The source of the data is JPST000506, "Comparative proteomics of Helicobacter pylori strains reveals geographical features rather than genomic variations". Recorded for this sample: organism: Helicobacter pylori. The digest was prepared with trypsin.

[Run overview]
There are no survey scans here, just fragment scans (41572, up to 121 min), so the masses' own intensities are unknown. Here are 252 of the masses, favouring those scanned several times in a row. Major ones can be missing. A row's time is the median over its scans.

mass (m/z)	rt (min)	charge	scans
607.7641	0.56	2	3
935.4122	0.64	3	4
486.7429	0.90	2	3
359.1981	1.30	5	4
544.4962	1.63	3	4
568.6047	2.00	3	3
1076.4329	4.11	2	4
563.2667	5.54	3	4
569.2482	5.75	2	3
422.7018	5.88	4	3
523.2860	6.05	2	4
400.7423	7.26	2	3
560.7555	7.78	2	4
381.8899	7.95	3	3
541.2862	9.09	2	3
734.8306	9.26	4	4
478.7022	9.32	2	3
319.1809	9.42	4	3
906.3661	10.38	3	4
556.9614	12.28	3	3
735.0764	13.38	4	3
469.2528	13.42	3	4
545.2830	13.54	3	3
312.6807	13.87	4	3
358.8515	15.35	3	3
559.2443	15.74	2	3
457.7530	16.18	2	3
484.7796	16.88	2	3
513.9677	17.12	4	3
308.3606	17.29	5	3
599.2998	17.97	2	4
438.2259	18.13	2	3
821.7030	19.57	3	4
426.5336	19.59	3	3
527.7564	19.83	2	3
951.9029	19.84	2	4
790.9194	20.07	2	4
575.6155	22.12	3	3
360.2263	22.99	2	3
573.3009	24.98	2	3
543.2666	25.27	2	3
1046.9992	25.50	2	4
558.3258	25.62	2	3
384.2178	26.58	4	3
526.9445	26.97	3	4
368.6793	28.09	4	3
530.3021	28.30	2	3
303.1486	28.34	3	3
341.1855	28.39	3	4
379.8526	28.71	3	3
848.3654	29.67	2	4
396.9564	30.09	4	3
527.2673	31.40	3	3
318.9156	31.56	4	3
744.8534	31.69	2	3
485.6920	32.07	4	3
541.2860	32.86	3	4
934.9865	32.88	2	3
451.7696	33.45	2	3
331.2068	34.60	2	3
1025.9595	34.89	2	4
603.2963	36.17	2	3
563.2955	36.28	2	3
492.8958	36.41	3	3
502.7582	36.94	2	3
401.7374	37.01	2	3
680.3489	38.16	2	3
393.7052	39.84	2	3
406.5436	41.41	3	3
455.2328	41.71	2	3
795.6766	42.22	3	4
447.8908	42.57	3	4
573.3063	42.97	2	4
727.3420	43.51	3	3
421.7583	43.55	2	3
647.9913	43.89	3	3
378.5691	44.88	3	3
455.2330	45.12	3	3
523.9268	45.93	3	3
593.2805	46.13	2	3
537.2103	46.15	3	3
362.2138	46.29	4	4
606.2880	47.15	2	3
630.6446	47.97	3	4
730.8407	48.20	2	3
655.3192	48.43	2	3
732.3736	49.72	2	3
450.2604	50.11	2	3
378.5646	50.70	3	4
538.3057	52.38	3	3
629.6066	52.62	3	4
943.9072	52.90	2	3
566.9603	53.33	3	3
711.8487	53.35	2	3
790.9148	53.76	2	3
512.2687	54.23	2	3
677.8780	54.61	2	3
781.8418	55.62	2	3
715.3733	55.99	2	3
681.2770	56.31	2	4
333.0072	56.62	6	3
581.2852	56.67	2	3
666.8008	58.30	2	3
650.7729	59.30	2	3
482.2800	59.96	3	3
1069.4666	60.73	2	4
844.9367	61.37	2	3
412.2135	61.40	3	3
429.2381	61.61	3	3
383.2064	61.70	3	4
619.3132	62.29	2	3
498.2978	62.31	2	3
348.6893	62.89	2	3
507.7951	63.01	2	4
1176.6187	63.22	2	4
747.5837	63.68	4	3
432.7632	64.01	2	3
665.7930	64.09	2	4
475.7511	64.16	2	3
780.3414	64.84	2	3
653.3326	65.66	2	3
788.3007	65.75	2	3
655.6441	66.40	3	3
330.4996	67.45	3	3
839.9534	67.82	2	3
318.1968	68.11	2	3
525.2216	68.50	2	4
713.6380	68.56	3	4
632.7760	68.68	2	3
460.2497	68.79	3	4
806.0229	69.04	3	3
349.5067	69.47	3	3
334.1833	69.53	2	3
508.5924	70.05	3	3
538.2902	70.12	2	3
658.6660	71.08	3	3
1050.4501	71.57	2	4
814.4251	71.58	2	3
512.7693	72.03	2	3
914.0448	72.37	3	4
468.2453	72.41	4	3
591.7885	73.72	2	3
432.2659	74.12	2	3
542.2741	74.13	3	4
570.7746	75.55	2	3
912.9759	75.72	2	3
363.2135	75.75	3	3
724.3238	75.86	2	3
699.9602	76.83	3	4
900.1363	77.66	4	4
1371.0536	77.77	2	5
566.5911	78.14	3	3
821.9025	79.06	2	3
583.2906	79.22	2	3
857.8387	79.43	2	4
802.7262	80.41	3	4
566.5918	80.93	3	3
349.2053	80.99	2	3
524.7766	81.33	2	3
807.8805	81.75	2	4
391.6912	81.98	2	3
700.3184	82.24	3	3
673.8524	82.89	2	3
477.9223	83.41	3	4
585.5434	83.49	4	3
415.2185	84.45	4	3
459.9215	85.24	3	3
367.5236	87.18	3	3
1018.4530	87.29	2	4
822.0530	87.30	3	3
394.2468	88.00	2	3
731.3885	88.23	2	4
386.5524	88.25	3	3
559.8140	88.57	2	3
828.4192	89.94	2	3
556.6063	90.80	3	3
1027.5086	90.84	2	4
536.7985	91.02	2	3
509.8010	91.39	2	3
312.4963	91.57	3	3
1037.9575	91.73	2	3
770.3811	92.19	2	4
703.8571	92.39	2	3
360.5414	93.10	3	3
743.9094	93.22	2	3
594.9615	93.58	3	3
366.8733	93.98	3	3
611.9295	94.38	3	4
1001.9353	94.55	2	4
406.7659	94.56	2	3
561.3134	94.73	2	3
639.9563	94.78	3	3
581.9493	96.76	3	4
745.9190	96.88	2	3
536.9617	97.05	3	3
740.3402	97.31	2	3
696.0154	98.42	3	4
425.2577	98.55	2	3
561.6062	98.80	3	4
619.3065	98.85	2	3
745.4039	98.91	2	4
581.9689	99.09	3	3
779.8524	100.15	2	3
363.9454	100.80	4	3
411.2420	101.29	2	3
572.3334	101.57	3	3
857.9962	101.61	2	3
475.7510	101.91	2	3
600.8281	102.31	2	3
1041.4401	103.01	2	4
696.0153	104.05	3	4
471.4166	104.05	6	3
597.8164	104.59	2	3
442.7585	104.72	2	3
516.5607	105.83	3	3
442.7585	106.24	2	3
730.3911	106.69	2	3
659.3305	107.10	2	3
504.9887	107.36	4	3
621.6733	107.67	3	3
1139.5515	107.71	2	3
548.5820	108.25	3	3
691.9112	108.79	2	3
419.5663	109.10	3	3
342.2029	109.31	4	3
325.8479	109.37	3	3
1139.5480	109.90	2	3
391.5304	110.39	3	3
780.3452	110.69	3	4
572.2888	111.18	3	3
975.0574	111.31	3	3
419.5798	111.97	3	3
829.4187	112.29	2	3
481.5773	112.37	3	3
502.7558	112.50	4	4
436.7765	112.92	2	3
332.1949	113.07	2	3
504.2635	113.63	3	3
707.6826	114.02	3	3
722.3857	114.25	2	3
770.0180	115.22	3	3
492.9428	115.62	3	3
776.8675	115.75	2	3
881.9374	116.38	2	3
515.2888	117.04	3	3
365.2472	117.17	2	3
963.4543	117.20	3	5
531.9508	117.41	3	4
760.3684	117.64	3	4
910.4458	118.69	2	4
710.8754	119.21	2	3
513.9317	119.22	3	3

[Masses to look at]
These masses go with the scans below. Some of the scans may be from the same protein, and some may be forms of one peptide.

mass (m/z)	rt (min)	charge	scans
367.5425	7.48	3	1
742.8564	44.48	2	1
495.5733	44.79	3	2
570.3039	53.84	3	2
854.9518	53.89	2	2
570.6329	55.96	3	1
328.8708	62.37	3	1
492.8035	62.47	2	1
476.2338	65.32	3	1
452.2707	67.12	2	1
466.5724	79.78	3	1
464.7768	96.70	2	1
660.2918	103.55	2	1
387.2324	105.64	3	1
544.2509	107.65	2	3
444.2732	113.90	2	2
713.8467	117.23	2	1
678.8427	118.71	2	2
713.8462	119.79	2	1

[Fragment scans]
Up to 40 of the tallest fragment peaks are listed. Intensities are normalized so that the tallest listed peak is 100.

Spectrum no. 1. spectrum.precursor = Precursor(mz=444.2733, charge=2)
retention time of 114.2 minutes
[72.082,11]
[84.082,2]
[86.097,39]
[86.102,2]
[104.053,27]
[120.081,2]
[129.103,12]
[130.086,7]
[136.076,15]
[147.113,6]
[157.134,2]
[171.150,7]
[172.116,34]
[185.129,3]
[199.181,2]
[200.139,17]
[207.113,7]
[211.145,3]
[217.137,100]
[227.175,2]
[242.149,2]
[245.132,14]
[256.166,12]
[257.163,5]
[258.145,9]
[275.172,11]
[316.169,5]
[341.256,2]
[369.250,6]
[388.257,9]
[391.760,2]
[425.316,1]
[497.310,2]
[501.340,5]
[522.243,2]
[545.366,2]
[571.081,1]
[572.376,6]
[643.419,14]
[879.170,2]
Peak labels:
147.113 → y1
275.172 → y2
388.257 → y3
501.340 → y4
572.376 → y5
643.419 → y6
245.132 → b2
316.169 → b3
129.103 → y1-H2O
130.086 → y1-NH3
257.163 → y2-H2O
258.145 → y2-NH3
217.137 → a2
157.134 → int LA-CO
185.129 → int LA
199.181 → int LL-CO
227.175 → int LL
242.149 → int LQ
256.166 → int LAA
369.250 → int LAAL
84.082 → immonium K-NH3
86.097 → immonium L/I
104.053 → immonium M
Rank 1: MLAALLQK (confidence 99%)

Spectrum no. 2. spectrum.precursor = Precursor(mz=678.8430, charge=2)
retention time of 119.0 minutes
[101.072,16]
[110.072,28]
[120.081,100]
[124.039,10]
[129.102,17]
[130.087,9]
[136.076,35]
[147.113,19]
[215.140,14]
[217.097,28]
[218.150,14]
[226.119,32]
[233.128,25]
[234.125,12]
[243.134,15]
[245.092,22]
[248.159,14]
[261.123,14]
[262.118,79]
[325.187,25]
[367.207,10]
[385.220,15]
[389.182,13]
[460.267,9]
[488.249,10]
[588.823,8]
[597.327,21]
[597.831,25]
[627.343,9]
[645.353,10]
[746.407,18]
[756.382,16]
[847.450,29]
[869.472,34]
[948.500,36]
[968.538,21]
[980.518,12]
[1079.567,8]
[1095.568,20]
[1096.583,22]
Peak labels:
147.113 → y1
218.150 → y2
645.353 → y6
746.407 → y7
847.450 → y8
948.500 → y9
1095.568 → y10
262.118 → b2
129.102 → y1-H2O
130.087 → y1-NH3
627.343 → y6-H2O
245.092 → b2-NH3
234.125 → a2
215.140 → int EI-CO
243.134 → int EI
120.081 → immonium F
Rank 1: FNFTTTNAEIAK (confidence 99%)

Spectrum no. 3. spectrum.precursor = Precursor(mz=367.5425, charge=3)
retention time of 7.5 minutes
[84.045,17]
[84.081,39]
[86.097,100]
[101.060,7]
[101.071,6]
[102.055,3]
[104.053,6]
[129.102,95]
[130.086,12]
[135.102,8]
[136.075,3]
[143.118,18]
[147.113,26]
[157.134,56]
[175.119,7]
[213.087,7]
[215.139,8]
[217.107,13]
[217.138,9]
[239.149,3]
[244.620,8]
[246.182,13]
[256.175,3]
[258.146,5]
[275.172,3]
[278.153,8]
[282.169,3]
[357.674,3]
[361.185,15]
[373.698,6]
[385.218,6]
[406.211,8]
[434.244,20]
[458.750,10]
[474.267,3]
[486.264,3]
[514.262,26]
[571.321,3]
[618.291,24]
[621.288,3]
Peak labels:
147.113 → y1
275.172 → y2
406.211 → y3
618.291 → y5
373.698 → y6^2
458.750 → y8^2
129.102 → y1-H2O
130.086 → y1-NH3
258.146 → y2-NH3
157.134 → a2
213.087 → int PD
84.045 → immonium Q-NH3
84.081 → immonium K-NH3
86.097 → immonium L/I
101.071 → immonium Q
104.053 → immonium M
Rank 1: AIGIKPDMQK (confidence 95%)

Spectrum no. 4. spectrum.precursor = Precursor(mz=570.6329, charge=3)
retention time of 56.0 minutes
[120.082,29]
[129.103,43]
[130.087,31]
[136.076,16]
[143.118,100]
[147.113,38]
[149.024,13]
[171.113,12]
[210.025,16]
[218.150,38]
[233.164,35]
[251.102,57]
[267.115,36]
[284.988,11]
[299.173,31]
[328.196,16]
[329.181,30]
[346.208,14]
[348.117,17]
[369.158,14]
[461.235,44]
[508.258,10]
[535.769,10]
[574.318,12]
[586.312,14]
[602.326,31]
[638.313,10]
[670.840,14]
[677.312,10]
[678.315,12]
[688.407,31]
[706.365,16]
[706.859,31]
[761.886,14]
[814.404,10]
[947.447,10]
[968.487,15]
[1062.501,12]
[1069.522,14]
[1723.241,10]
Peak labels:
147.113 → y1
218.150 → y2
346.208 → y3
461.235 → y4
574.318 → y5
968.487 → y8
1069.522 → y9
670.840 → y12^2
706.365 → y13^2
171.113 → b2
299.173 → b3
129.103 → y1-H2O
130.087 → y1-NH3
328.196 → y3-H2O
329.181 → y3-NH3
814.404 → y7-NH3
761.886 → y14-NH3^2
143.118 → a2
Rank 1: GLQASALTHQEIN[Deamidated]QAK (confidence 99%)

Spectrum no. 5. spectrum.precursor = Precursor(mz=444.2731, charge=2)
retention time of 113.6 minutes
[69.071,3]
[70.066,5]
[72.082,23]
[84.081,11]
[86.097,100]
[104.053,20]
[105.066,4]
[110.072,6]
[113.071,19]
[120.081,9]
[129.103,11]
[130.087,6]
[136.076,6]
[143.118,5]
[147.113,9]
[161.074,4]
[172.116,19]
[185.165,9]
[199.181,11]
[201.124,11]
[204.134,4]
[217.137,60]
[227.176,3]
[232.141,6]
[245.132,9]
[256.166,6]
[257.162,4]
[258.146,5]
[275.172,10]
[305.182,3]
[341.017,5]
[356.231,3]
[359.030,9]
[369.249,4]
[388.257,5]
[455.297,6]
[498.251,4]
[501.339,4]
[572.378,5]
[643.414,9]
The same precursor as scan 1. Shared peaks include scan 1's b2, y1, y2, y3, y4, y5 and y6.
Peak labels:
147.113 → y1
275.172 → y2
388.257 → y3
501.339 → y4
572.378 → y5
643.414 → y6
245.132 → b2
129.103 → y1-H2O
130.087 → y1-NH3
257.162 → y2-H2O
258.146 → y2-NH3
217.137 → a2
199.181 → int LL-CO
227.176 → int LL
256.166 → int LAA
369.249 → int LAAL
84.081 → immonium K-NH3
86.097 → immonium L/I
104.053 → immonium M
Rank 1: MLAALLQK (confidence 99%)

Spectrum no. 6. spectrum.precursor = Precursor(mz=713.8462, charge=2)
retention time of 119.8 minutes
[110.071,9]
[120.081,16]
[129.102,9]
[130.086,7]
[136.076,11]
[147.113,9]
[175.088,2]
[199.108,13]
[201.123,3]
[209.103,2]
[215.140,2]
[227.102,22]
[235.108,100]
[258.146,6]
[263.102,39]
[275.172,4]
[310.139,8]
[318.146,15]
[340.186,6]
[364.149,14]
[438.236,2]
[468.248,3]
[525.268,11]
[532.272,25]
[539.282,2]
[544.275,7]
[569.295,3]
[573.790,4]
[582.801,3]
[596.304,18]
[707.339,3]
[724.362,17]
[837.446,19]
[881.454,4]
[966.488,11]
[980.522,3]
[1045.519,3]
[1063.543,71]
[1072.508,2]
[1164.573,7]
Peak labels:
147.113 → y1
1063.543 → y9
532.272 → y9^2
235.108 → b2
364.149 → b3
129.102 → y1-H2O
130.086 → y1-NH3
1045.519 → y9-H2O
263.102 → int FD
120.081 → immonium F
Rank 1: SFENQIIEFDGK (confidence 75%)

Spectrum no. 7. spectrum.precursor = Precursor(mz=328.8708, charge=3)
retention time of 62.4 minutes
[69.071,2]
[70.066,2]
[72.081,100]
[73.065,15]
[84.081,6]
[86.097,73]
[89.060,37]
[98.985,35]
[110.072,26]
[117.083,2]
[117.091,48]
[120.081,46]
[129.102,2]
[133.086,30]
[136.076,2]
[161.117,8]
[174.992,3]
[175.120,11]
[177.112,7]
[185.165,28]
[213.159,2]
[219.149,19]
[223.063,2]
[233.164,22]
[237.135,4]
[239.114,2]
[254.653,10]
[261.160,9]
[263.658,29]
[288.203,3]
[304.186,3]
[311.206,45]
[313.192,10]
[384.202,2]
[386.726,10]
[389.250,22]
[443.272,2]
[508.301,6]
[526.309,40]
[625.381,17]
Peak labels:
175.120 → y1
288.203 → y2
389.250 → y3
526.309 → y4
263.658 → y4^2
625.381 → y5
313.192 → y5^2
386.726 → y6^2
443.272 → y7^2
213.159 → b2
508.301 → y4-H2O
254.653 → y4-H2O^2
304.186 → y5-H2O^2
185.165 → a2
233.164 → int IF-CO
237.135 → int VH
239.114 → int HT
261.160 → int IF
384.202 → int FVH
72.081 → immonium V
86.097 → immonium L/I
110.072 → immonium H
120.081 → immonium F
Rank 1: VIFVHTLR (confidence 99%)

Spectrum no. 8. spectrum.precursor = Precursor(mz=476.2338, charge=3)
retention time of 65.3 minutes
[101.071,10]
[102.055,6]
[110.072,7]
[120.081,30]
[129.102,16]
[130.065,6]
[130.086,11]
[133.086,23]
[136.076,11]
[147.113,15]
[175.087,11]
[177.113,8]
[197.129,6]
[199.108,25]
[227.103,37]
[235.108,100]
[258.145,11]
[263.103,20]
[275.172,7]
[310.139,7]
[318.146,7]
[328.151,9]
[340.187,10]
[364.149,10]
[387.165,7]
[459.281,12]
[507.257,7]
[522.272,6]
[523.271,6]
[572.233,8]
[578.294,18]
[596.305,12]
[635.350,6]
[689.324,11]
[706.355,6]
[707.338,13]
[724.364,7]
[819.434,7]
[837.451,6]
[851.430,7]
Peak labels:
147.113 → y1
235.108 → b2
364.149 → b3
129.102 → y1-H2O
130.086 → y1-NH3
523.271 → y9-H2O^2
101.071 → immonium Q
102.055 → immonium E
120.081 → immonium F
Rank 1: SFENQIIEFDGK (confidence 90%)

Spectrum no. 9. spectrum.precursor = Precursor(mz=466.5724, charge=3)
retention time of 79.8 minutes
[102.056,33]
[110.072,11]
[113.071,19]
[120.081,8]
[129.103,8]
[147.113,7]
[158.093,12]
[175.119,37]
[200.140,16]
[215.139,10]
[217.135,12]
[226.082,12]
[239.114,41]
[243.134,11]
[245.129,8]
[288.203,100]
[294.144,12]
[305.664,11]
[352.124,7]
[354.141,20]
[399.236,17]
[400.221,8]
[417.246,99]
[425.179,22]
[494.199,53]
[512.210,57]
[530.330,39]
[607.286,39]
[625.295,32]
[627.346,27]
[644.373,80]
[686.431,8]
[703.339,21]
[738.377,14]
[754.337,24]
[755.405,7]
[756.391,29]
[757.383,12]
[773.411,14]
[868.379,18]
Peak labels:
175.119 → y1
288.203 → y2
417.246 → y3
530.330 → y4
644.373 → y5
773.411 → y6
239.114 → b2
354.141 → b3
425.179 → b4
512.210 → b5
625.295 → b6
754.337 → b7
868.379 → b8
158.093 → y1-NH3
399.236 → y3-H2O
400.221 → y3-NH3
627.346 → y5-NH3
755.405 → y6-H2O
756.391 → y6-NH3
494.199 → b5-H2O
607.286 → b6-H2O
215.139 → int LE-CO
243.134 → int LE
102.056 → immonium E
110.072 → immonium H
Rank 1: THDASLENIEIR (confidence 99%)

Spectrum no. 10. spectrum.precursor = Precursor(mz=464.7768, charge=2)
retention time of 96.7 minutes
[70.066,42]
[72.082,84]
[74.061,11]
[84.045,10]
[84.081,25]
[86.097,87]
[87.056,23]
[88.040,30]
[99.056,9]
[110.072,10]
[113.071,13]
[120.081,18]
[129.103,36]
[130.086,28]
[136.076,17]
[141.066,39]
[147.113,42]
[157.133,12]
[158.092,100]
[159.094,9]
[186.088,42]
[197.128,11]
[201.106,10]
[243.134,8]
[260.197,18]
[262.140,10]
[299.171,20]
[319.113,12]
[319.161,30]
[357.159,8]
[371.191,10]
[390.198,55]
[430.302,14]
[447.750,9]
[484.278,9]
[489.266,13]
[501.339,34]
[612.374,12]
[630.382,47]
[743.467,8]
Peak labels:
147.113 → y1
260.197 → y2
430.302 → y4
501.339 → y5
630.382 → y6
743.467 → y7
186.088 → b2
299.171 → b3
129.103 → y1-H2O
130.086 → y1-NH3
612.374 → y6-H2O
87.056 → a1
158.092 → a2
243.134 → int LE
371.191 → int LEAG
84.045 → immonium E-H2O
84.081 → immonium K-NH3
86.097 → immonium L/I
159.094 → a2 isotope
Rank 1: NALEAGLLK (confidence 99%)

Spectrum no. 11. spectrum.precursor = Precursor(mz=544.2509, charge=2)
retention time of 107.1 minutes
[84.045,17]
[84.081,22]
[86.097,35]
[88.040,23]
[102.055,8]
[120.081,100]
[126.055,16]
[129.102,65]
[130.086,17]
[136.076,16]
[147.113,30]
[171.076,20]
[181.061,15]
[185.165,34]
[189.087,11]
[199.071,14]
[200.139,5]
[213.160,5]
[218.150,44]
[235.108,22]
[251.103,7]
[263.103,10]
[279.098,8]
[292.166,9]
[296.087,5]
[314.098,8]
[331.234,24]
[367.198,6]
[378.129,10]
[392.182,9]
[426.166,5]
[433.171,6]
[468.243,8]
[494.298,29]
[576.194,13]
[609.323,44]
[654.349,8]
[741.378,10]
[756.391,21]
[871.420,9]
Peak labels:
147.113 → y1
218.150 → y2
331.234 → y3
494.298 → y4
609.323 → y5
756.391 → y6
871.420 → y7
129.102 → y1-H2O
130.086 → y1-NH3
200.139 → y2-H2O
199.071 → b2-H2O
314.098 → b3-H2O
576.194 → b5-H2O
102.055 → a1
189.087 → a2
235.108 → int DF-CO
251.103 → int DY-CO
263.103 → int DF
279.098 → int DY
378.129 → int DFD
392.182 → int DYL
426.166 → int FDY
84.045 → immonium E-H2O
84.081 → immonium K-NH3
86.097 → immonium L/I
88.040 → immonium D
120.081 → immonium F
136.076 → immonium Y
Rank 1: ESDFDYLAK (confidence 99%)
Probable second peptide in the scan: VIYKPSSLSSVTGYK (3+, m/z 543.63): b2 213.160, y3 367.198, y4 468.243, y6 654.349, y7 741.378

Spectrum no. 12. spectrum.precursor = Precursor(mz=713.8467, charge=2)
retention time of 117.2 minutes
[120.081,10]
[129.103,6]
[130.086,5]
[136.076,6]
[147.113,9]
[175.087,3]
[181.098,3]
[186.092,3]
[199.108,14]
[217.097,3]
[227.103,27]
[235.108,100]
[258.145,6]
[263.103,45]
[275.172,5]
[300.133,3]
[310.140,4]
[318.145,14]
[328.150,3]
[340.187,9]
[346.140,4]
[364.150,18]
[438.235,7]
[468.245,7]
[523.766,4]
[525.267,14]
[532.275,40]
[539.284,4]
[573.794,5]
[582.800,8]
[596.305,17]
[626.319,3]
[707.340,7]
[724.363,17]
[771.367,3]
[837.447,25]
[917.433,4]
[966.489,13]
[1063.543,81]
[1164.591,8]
Same neutral mass as scan 8, in a different charge state, but 52 min later. Shared peaks include scan 8's b2, b3 and y1.
Peak labels:
147.113 → y1
1063.543 → y9
532.275 → y9^2
235.108 → b2
364.150 → b3
129.103 → y1-H2O
130.086 → y1-NH3
523.766 → y9-NH3^2
217.097 → b2-H2O
346.140 → b3-H2O
263.103 → int FD
120.081 → immonium F
Rank 1: SFENQIIEFDGK (confidence 75%)

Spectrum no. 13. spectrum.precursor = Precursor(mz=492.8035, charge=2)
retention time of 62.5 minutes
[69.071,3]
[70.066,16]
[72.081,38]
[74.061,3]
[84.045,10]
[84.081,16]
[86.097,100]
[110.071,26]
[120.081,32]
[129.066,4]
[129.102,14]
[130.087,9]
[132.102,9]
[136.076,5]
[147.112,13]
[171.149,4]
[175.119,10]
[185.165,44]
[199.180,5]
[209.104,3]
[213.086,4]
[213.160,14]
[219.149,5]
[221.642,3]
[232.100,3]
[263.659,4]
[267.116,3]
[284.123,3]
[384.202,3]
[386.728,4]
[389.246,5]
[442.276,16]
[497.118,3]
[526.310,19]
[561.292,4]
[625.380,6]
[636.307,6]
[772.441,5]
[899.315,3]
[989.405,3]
The same neutral mass as scan 7, at another charge and at about the same time. The peaks in common include scan 7's b2, y1, y3, y4, y4^2, y5 and y6^2.
Peak labels:
175.119 → y1
389.246 → y3
526.310 → y4
263.659 → y4^2
625.380 → y5
772.441 → y6
386.728 → y6^2
213.160 → b2
185.165 → a2
384.202 → int FVH
72.081 → immonium V
74.061 → immonium T
86.097 → immonium L/I
110.071 → immonium H
120.081 → immonium F
Rank 1: VIFVHTLR (confidence 99%)

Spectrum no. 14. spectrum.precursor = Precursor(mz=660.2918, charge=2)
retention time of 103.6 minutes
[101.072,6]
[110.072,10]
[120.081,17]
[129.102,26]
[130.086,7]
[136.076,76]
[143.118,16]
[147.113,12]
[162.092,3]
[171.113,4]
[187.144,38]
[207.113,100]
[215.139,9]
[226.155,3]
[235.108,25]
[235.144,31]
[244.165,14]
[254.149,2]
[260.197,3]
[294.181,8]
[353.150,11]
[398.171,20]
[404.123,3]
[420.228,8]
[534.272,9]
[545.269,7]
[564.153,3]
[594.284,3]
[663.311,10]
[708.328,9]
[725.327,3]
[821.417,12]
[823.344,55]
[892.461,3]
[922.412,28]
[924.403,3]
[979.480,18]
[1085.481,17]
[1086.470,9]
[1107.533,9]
Peak labels:
147.113 → y1
260.197 → y2
420.228 → y3
534.272 → y4
663.311 → y5
823.344 → y6
922.412 → y7
1085.481 → y8
235.108 → b2
398.171 → b3
129.102 → y1-H2O
130.086 → y1-NH3
207.113 → a2
404.123 → int C[Carbamidomethyl]EN
564.153 → int C[Carbamidomethyl]ENC[Carbamidomethyl]
120.081 → immonium F
136.076 → immonium Y
Rank 1: SFYVC[Carbamidomethyl]ENC[Carbamidomethyl]LK (confidence 99%)

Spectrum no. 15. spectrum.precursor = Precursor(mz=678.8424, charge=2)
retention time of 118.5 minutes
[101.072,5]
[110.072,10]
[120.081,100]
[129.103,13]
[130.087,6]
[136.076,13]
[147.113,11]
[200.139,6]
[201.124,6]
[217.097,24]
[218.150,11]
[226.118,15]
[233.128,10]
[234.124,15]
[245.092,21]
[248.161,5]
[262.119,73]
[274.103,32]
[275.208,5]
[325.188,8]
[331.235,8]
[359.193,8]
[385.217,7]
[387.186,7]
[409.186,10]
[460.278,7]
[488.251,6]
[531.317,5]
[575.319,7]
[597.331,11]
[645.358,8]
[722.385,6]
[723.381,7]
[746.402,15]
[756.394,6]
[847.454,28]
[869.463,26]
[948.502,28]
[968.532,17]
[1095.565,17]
Same precursor as scan 2. The peaks in common include scan 2's b2, y1, y2, y6, y7, y8, y9 and y10.
Peak labels:
147.113 → y1
218.150 → y2
331.235 → y3
460.278 → y4
531.317 → y5
645.358 → y6
746.402 → y7
847.454 → y8
948.502 → y9
1095.565 → y10
262.119 → b2
409.186 → b3
129.103 → y1-H2O
130.087 → y1-NH3
200.139 → y2-H2O
201.124 → y2-NH3
245.092 → b2-NH3
234.124 → a2
120.081 → immonium F
Rank 1: FNFTTTNAEIAK (confidence 99%)

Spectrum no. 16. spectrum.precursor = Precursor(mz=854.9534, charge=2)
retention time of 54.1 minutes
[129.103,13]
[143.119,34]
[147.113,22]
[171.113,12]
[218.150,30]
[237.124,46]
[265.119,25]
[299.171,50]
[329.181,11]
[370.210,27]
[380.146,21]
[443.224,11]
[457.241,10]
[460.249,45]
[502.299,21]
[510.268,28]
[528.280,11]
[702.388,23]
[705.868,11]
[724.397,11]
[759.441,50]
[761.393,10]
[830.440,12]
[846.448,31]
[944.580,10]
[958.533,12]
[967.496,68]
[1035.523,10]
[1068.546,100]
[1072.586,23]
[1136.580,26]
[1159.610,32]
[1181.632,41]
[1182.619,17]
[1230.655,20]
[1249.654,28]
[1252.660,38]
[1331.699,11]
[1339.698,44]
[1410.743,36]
Against scan 4, this peptide measures about 0.98 Da lighter. Recurring here: that scan's b2, b3, y1 and y2. Shifted by that mass, divided by the ion's charge: scan 4's y4 to 460.249, y8 to 967.496, y9 to 1068.546, y13^2 to 705.868.
Peak labels:
147.113 → y1
218.150 → y2
460.249 → y4
702.388 → y6
830.440 → y7
967.496 → y8
1068.546 → y9
1181.632 → y10
1252.660 → y11
1339.698 → y12
1410.743 → y13
705.868 → y13^2
171.113 → b2
299.171 → b3
370.210 → b4
457.241 → b5
528.280 → b6
1136.580 → b11
1249.654 → b12
129.103 → y1-H2O
329.181 → y3-NH3
443.224 → y4-NH3
761.393 → y14-NH3^2
510.268 → b6-H2O
724.397 → b8-H2O
143.119 → a2
846.448 → prec-NH3^2
Rank 1: GLQASALTHQEINQAK (confidence 99%)
Probable second peptide in the scan: TYDTASNAQGSLNLQK (2+, m/z 855.92): b2 265.119, b3 380.146, y4 502.299, y7 759.441, y9 958.533, y11 1159.610, y13 1331.699

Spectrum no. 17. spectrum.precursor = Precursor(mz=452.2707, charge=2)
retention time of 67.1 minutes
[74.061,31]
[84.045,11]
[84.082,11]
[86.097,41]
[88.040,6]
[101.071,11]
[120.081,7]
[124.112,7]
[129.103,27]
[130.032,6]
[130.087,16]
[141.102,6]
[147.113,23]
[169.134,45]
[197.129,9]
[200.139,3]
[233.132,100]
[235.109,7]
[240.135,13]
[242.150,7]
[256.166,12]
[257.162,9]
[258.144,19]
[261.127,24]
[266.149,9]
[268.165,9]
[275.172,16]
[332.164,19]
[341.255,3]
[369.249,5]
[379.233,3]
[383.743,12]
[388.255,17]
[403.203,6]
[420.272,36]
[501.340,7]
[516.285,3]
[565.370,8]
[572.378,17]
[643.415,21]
Against scan 1, the neutral mass is about 15.99 Da heavier. Shared peaks include that scan's y1, y2, y3, y4, y5 and y6. Shifted by that mass: that scan's b2 to 261.127, b3 to 332.164.
Peak labels:
147.113 → y1
275.172 → y2
388.255 → y3
501.340 → y4
572.378 → y5
643.415 → y6
261.127 → b2
332.164 → b3
403.203 → b4
516.285 → b5
129.103 → y1-H2O
130.087 → y1-NH3
257.162 → y2-H2O
258.144 → y2-NH3
197.129 → b2-CH4SO
268.165 → b3-CH4SO
565.370 → b6-CH4SO
233.132 → a2
420.272 → prec-CH4SO^2
242.150 → int LQ
256.166 → int LAA
369.249 → int LAAL
84.045 → immonium Q-NH3
84.082 → immonium K-NH3
86.097 → immonium L/I
101.071 → immonium Q
Rank 1: M[Oxidation]LAALLQK (confidence 99%)

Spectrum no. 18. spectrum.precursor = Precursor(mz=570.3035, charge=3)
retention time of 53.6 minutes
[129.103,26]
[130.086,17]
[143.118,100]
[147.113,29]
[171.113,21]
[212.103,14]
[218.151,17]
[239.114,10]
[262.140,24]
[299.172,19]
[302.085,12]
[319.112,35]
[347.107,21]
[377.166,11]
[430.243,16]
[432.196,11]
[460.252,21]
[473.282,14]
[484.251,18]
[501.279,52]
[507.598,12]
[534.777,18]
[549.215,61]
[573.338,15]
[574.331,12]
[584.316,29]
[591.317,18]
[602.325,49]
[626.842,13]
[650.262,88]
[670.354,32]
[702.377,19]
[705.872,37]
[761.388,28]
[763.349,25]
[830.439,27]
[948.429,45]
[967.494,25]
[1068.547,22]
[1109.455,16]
The same neutral mass as scan 16, in a different charge state. The peaks in common include scan 16's y1, y2, y4, y6, y7, y8, y9 and y13^2.
Peak labels:
147.113 → y1
218.151 → y2
460.252 → y4
573.338 → y5
702.377 → y6
830.439 → y7
967.494 → y8
484.251 → y8^2
1068.547 → y9
534.777 → y9^2
591.317 → y10^2
626.842 → y11^2
670.354 → y12^2
705.872 → y13^2
171.113 → b2
299.172 → b3
129.103 → y1-H2O
130.086 → y1-NH3
761.388 → y14-NH3^2
143.118 → a2
239.114 → int TH
Rank 1: GLQASALTHQEINQAK (confidence 99%)

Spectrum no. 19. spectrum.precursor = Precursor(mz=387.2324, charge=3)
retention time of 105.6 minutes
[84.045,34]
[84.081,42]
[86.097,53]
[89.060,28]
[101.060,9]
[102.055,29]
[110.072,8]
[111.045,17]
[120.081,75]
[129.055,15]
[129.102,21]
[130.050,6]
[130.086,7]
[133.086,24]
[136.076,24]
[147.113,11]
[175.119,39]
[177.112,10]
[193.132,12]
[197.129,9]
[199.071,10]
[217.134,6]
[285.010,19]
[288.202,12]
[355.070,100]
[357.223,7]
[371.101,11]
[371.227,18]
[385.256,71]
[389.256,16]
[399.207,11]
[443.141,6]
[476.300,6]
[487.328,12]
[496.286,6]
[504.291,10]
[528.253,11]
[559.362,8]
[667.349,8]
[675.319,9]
Peak labels:
175.119 → y1
288.202 → y2
385.256 → y3
193.132 → y3^2
389.256 → b3
559.362 → b5
496.286 → y4-H2O
371.227 → int LLGS
84.045 → immonium E-H2O
84.081 → immonium K-NH3
86.097 → immonium L/I
102.055 → immonium E
120.081 → immonium F
Rank 1: KFLLGSEPLR (confidence 99%)

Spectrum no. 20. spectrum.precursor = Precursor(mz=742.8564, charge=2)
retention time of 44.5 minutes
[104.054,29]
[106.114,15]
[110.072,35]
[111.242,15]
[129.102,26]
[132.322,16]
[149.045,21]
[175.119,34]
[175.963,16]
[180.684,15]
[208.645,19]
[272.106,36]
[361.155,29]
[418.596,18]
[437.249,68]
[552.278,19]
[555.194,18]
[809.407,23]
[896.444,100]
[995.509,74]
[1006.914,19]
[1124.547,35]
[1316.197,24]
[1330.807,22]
Peak labels:
175.119 → y1
437.249 → y3
552.278 → y4
809.407 → y6
896.444 → y7
995.509 → y8
1124.547 → y9
361.155 → b4
272.106 → b3-H2O
104.054 → immonium M
Rank 1: ASMAEVSKEDYVR (confidence 99%)

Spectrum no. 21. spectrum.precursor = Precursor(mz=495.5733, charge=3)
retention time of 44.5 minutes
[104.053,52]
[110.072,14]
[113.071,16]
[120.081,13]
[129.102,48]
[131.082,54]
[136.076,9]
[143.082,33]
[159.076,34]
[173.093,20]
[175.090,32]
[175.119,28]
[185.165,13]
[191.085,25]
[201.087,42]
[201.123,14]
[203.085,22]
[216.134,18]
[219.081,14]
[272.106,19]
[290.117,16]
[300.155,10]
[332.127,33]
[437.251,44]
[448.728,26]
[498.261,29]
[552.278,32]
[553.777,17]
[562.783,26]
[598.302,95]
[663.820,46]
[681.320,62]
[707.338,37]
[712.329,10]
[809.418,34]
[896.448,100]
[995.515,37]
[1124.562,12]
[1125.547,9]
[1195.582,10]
Same neutral mass as scan 20, in a different charge state and at about the same time. Shared peaks include that scan's y1, y3, y4, y6, y7, y8 and y9.
Peak labels:
175.119 → y1
437.251 → y3
552.278 → y4
681.320 → y5
809.418 → y6
896.448 → y7
448.728 → y7^2
995.515 → y8
498.261 → y8^2
1124.562 → y9
562.783 → y9^2
598.302 → y10^2
663.820 → y11^2
707.338 → y12^2
159.076 → b2
290.117 → b3
553.777 → y9-H2O^2
272.106 → b3-H2O
131.082 → a2
173.093 → int AE-CO
175.090 → int MA-CO
191.085 → int SM-CO
201.087 → int AE
203.085 → int MA
216.134 → int SK
219.081 → int SM
300.155 → int AEV
332.127 → int MAE
104.053 → immonium M
136.076 → immonium Y
Rank 1: ASMAEVSKEDYVR (confidence 99%)

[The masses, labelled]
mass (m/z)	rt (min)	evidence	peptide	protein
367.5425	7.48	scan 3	AIGIKPDMQK	HP_0258
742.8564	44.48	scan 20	ASMAEVSKEDYVR	dppB
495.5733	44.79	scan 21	ASMAEVSKEDYVR	dppB
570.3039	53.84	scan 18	GLQASALTHQEINQAK	Insulinase family protein (A0AAE7TSN3)
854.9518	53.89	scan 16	GLQASALTHQEINQAK	Insulinase family protein (A0AAE7TSN3)
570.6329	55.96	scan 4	GLQASALTHQEIN[Deamidated]QAK	Insulinase family protein (A0AAE7TSN3)
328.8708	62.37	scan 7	VIFVHTLR	dppB
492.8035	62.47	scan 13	VIFVHTLR	dppB
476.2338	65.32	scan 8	SFENQIIEFDGK	YlxR domain-containing protein (A0A0L0PWE1)
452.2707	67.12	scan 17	M[Oxidation]LAALLQK	Insulinase family protein (A0AAE7TSN3)
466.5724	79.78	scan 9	THDASLENIEIR	fliY
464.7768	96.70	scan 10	NALEAGLLK	HP_0258 (or a close relative)
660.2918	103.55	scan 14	SFYVC[Carbamidomethyl]ENC[Carbamidomethyl]LK	YlxR domain-containing protein (A0A0L0PWE1)
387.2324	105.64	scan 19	KFLLGSEPLR	Insulinase family protein (A0AAE7TSN3)
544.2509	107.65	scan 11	ESDFDYLAK	Insulinase family protein (A0AAE7TSN3)
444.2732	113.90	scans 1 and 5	MLAALLQK	Insulinase family protein (A0AAE7TSN3)
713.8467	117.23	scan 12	SFENQIIEFDGK (uncertain)	YlxR domain-containing protein (A0A0L0PWE1), if the peptide is right
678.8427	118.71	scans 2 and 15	FNFTTTNAEIAK	a variant or close relative of fliY
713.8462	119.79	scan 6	SFENQIIEFDGK (uncertain)	YlxR domain-containing protein (A0A0L0PWE1), if the peptide is right

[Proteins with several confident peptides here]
- Scans 1, 4, 5, 11, 16, 17, 18 and 19: 4 peptides of Insulinase family protein (HG562_03620, A0AAE7TSN3). These scans cover residues 15-30, 143-159 and 359-368 of its 432 residues.
- Scans 2, 9 and 15: 2 peptides of Flagellar motor switch protein FliN (fliY, A0AAE7TS21) or of its close relatives.
- Scans 3 and 10: 2 peptides of Putative zinc metalloprotease HP_0258 (HP_0258, P56136). These scans cover residues 131-139 and 205-214 of its 348 residues. 1 of the peptides could also come from a close relative.
- Scans 7, 13, 20 and 21: 2 peptides of Dipeptide ABC transporter permease DppB (dppB, A0A1Q2TS62). These scans cover residues 222-234 and 246-253 of its 334 residues.
- Scans 8 and 14: 2 peptides of YlxR domain-containing protein (BIZ48_01375, A0A0L0PWE1). These scans cover residues 19-30 and 33-42 of its 75 residues. Scans 6 and 12 may belong here too.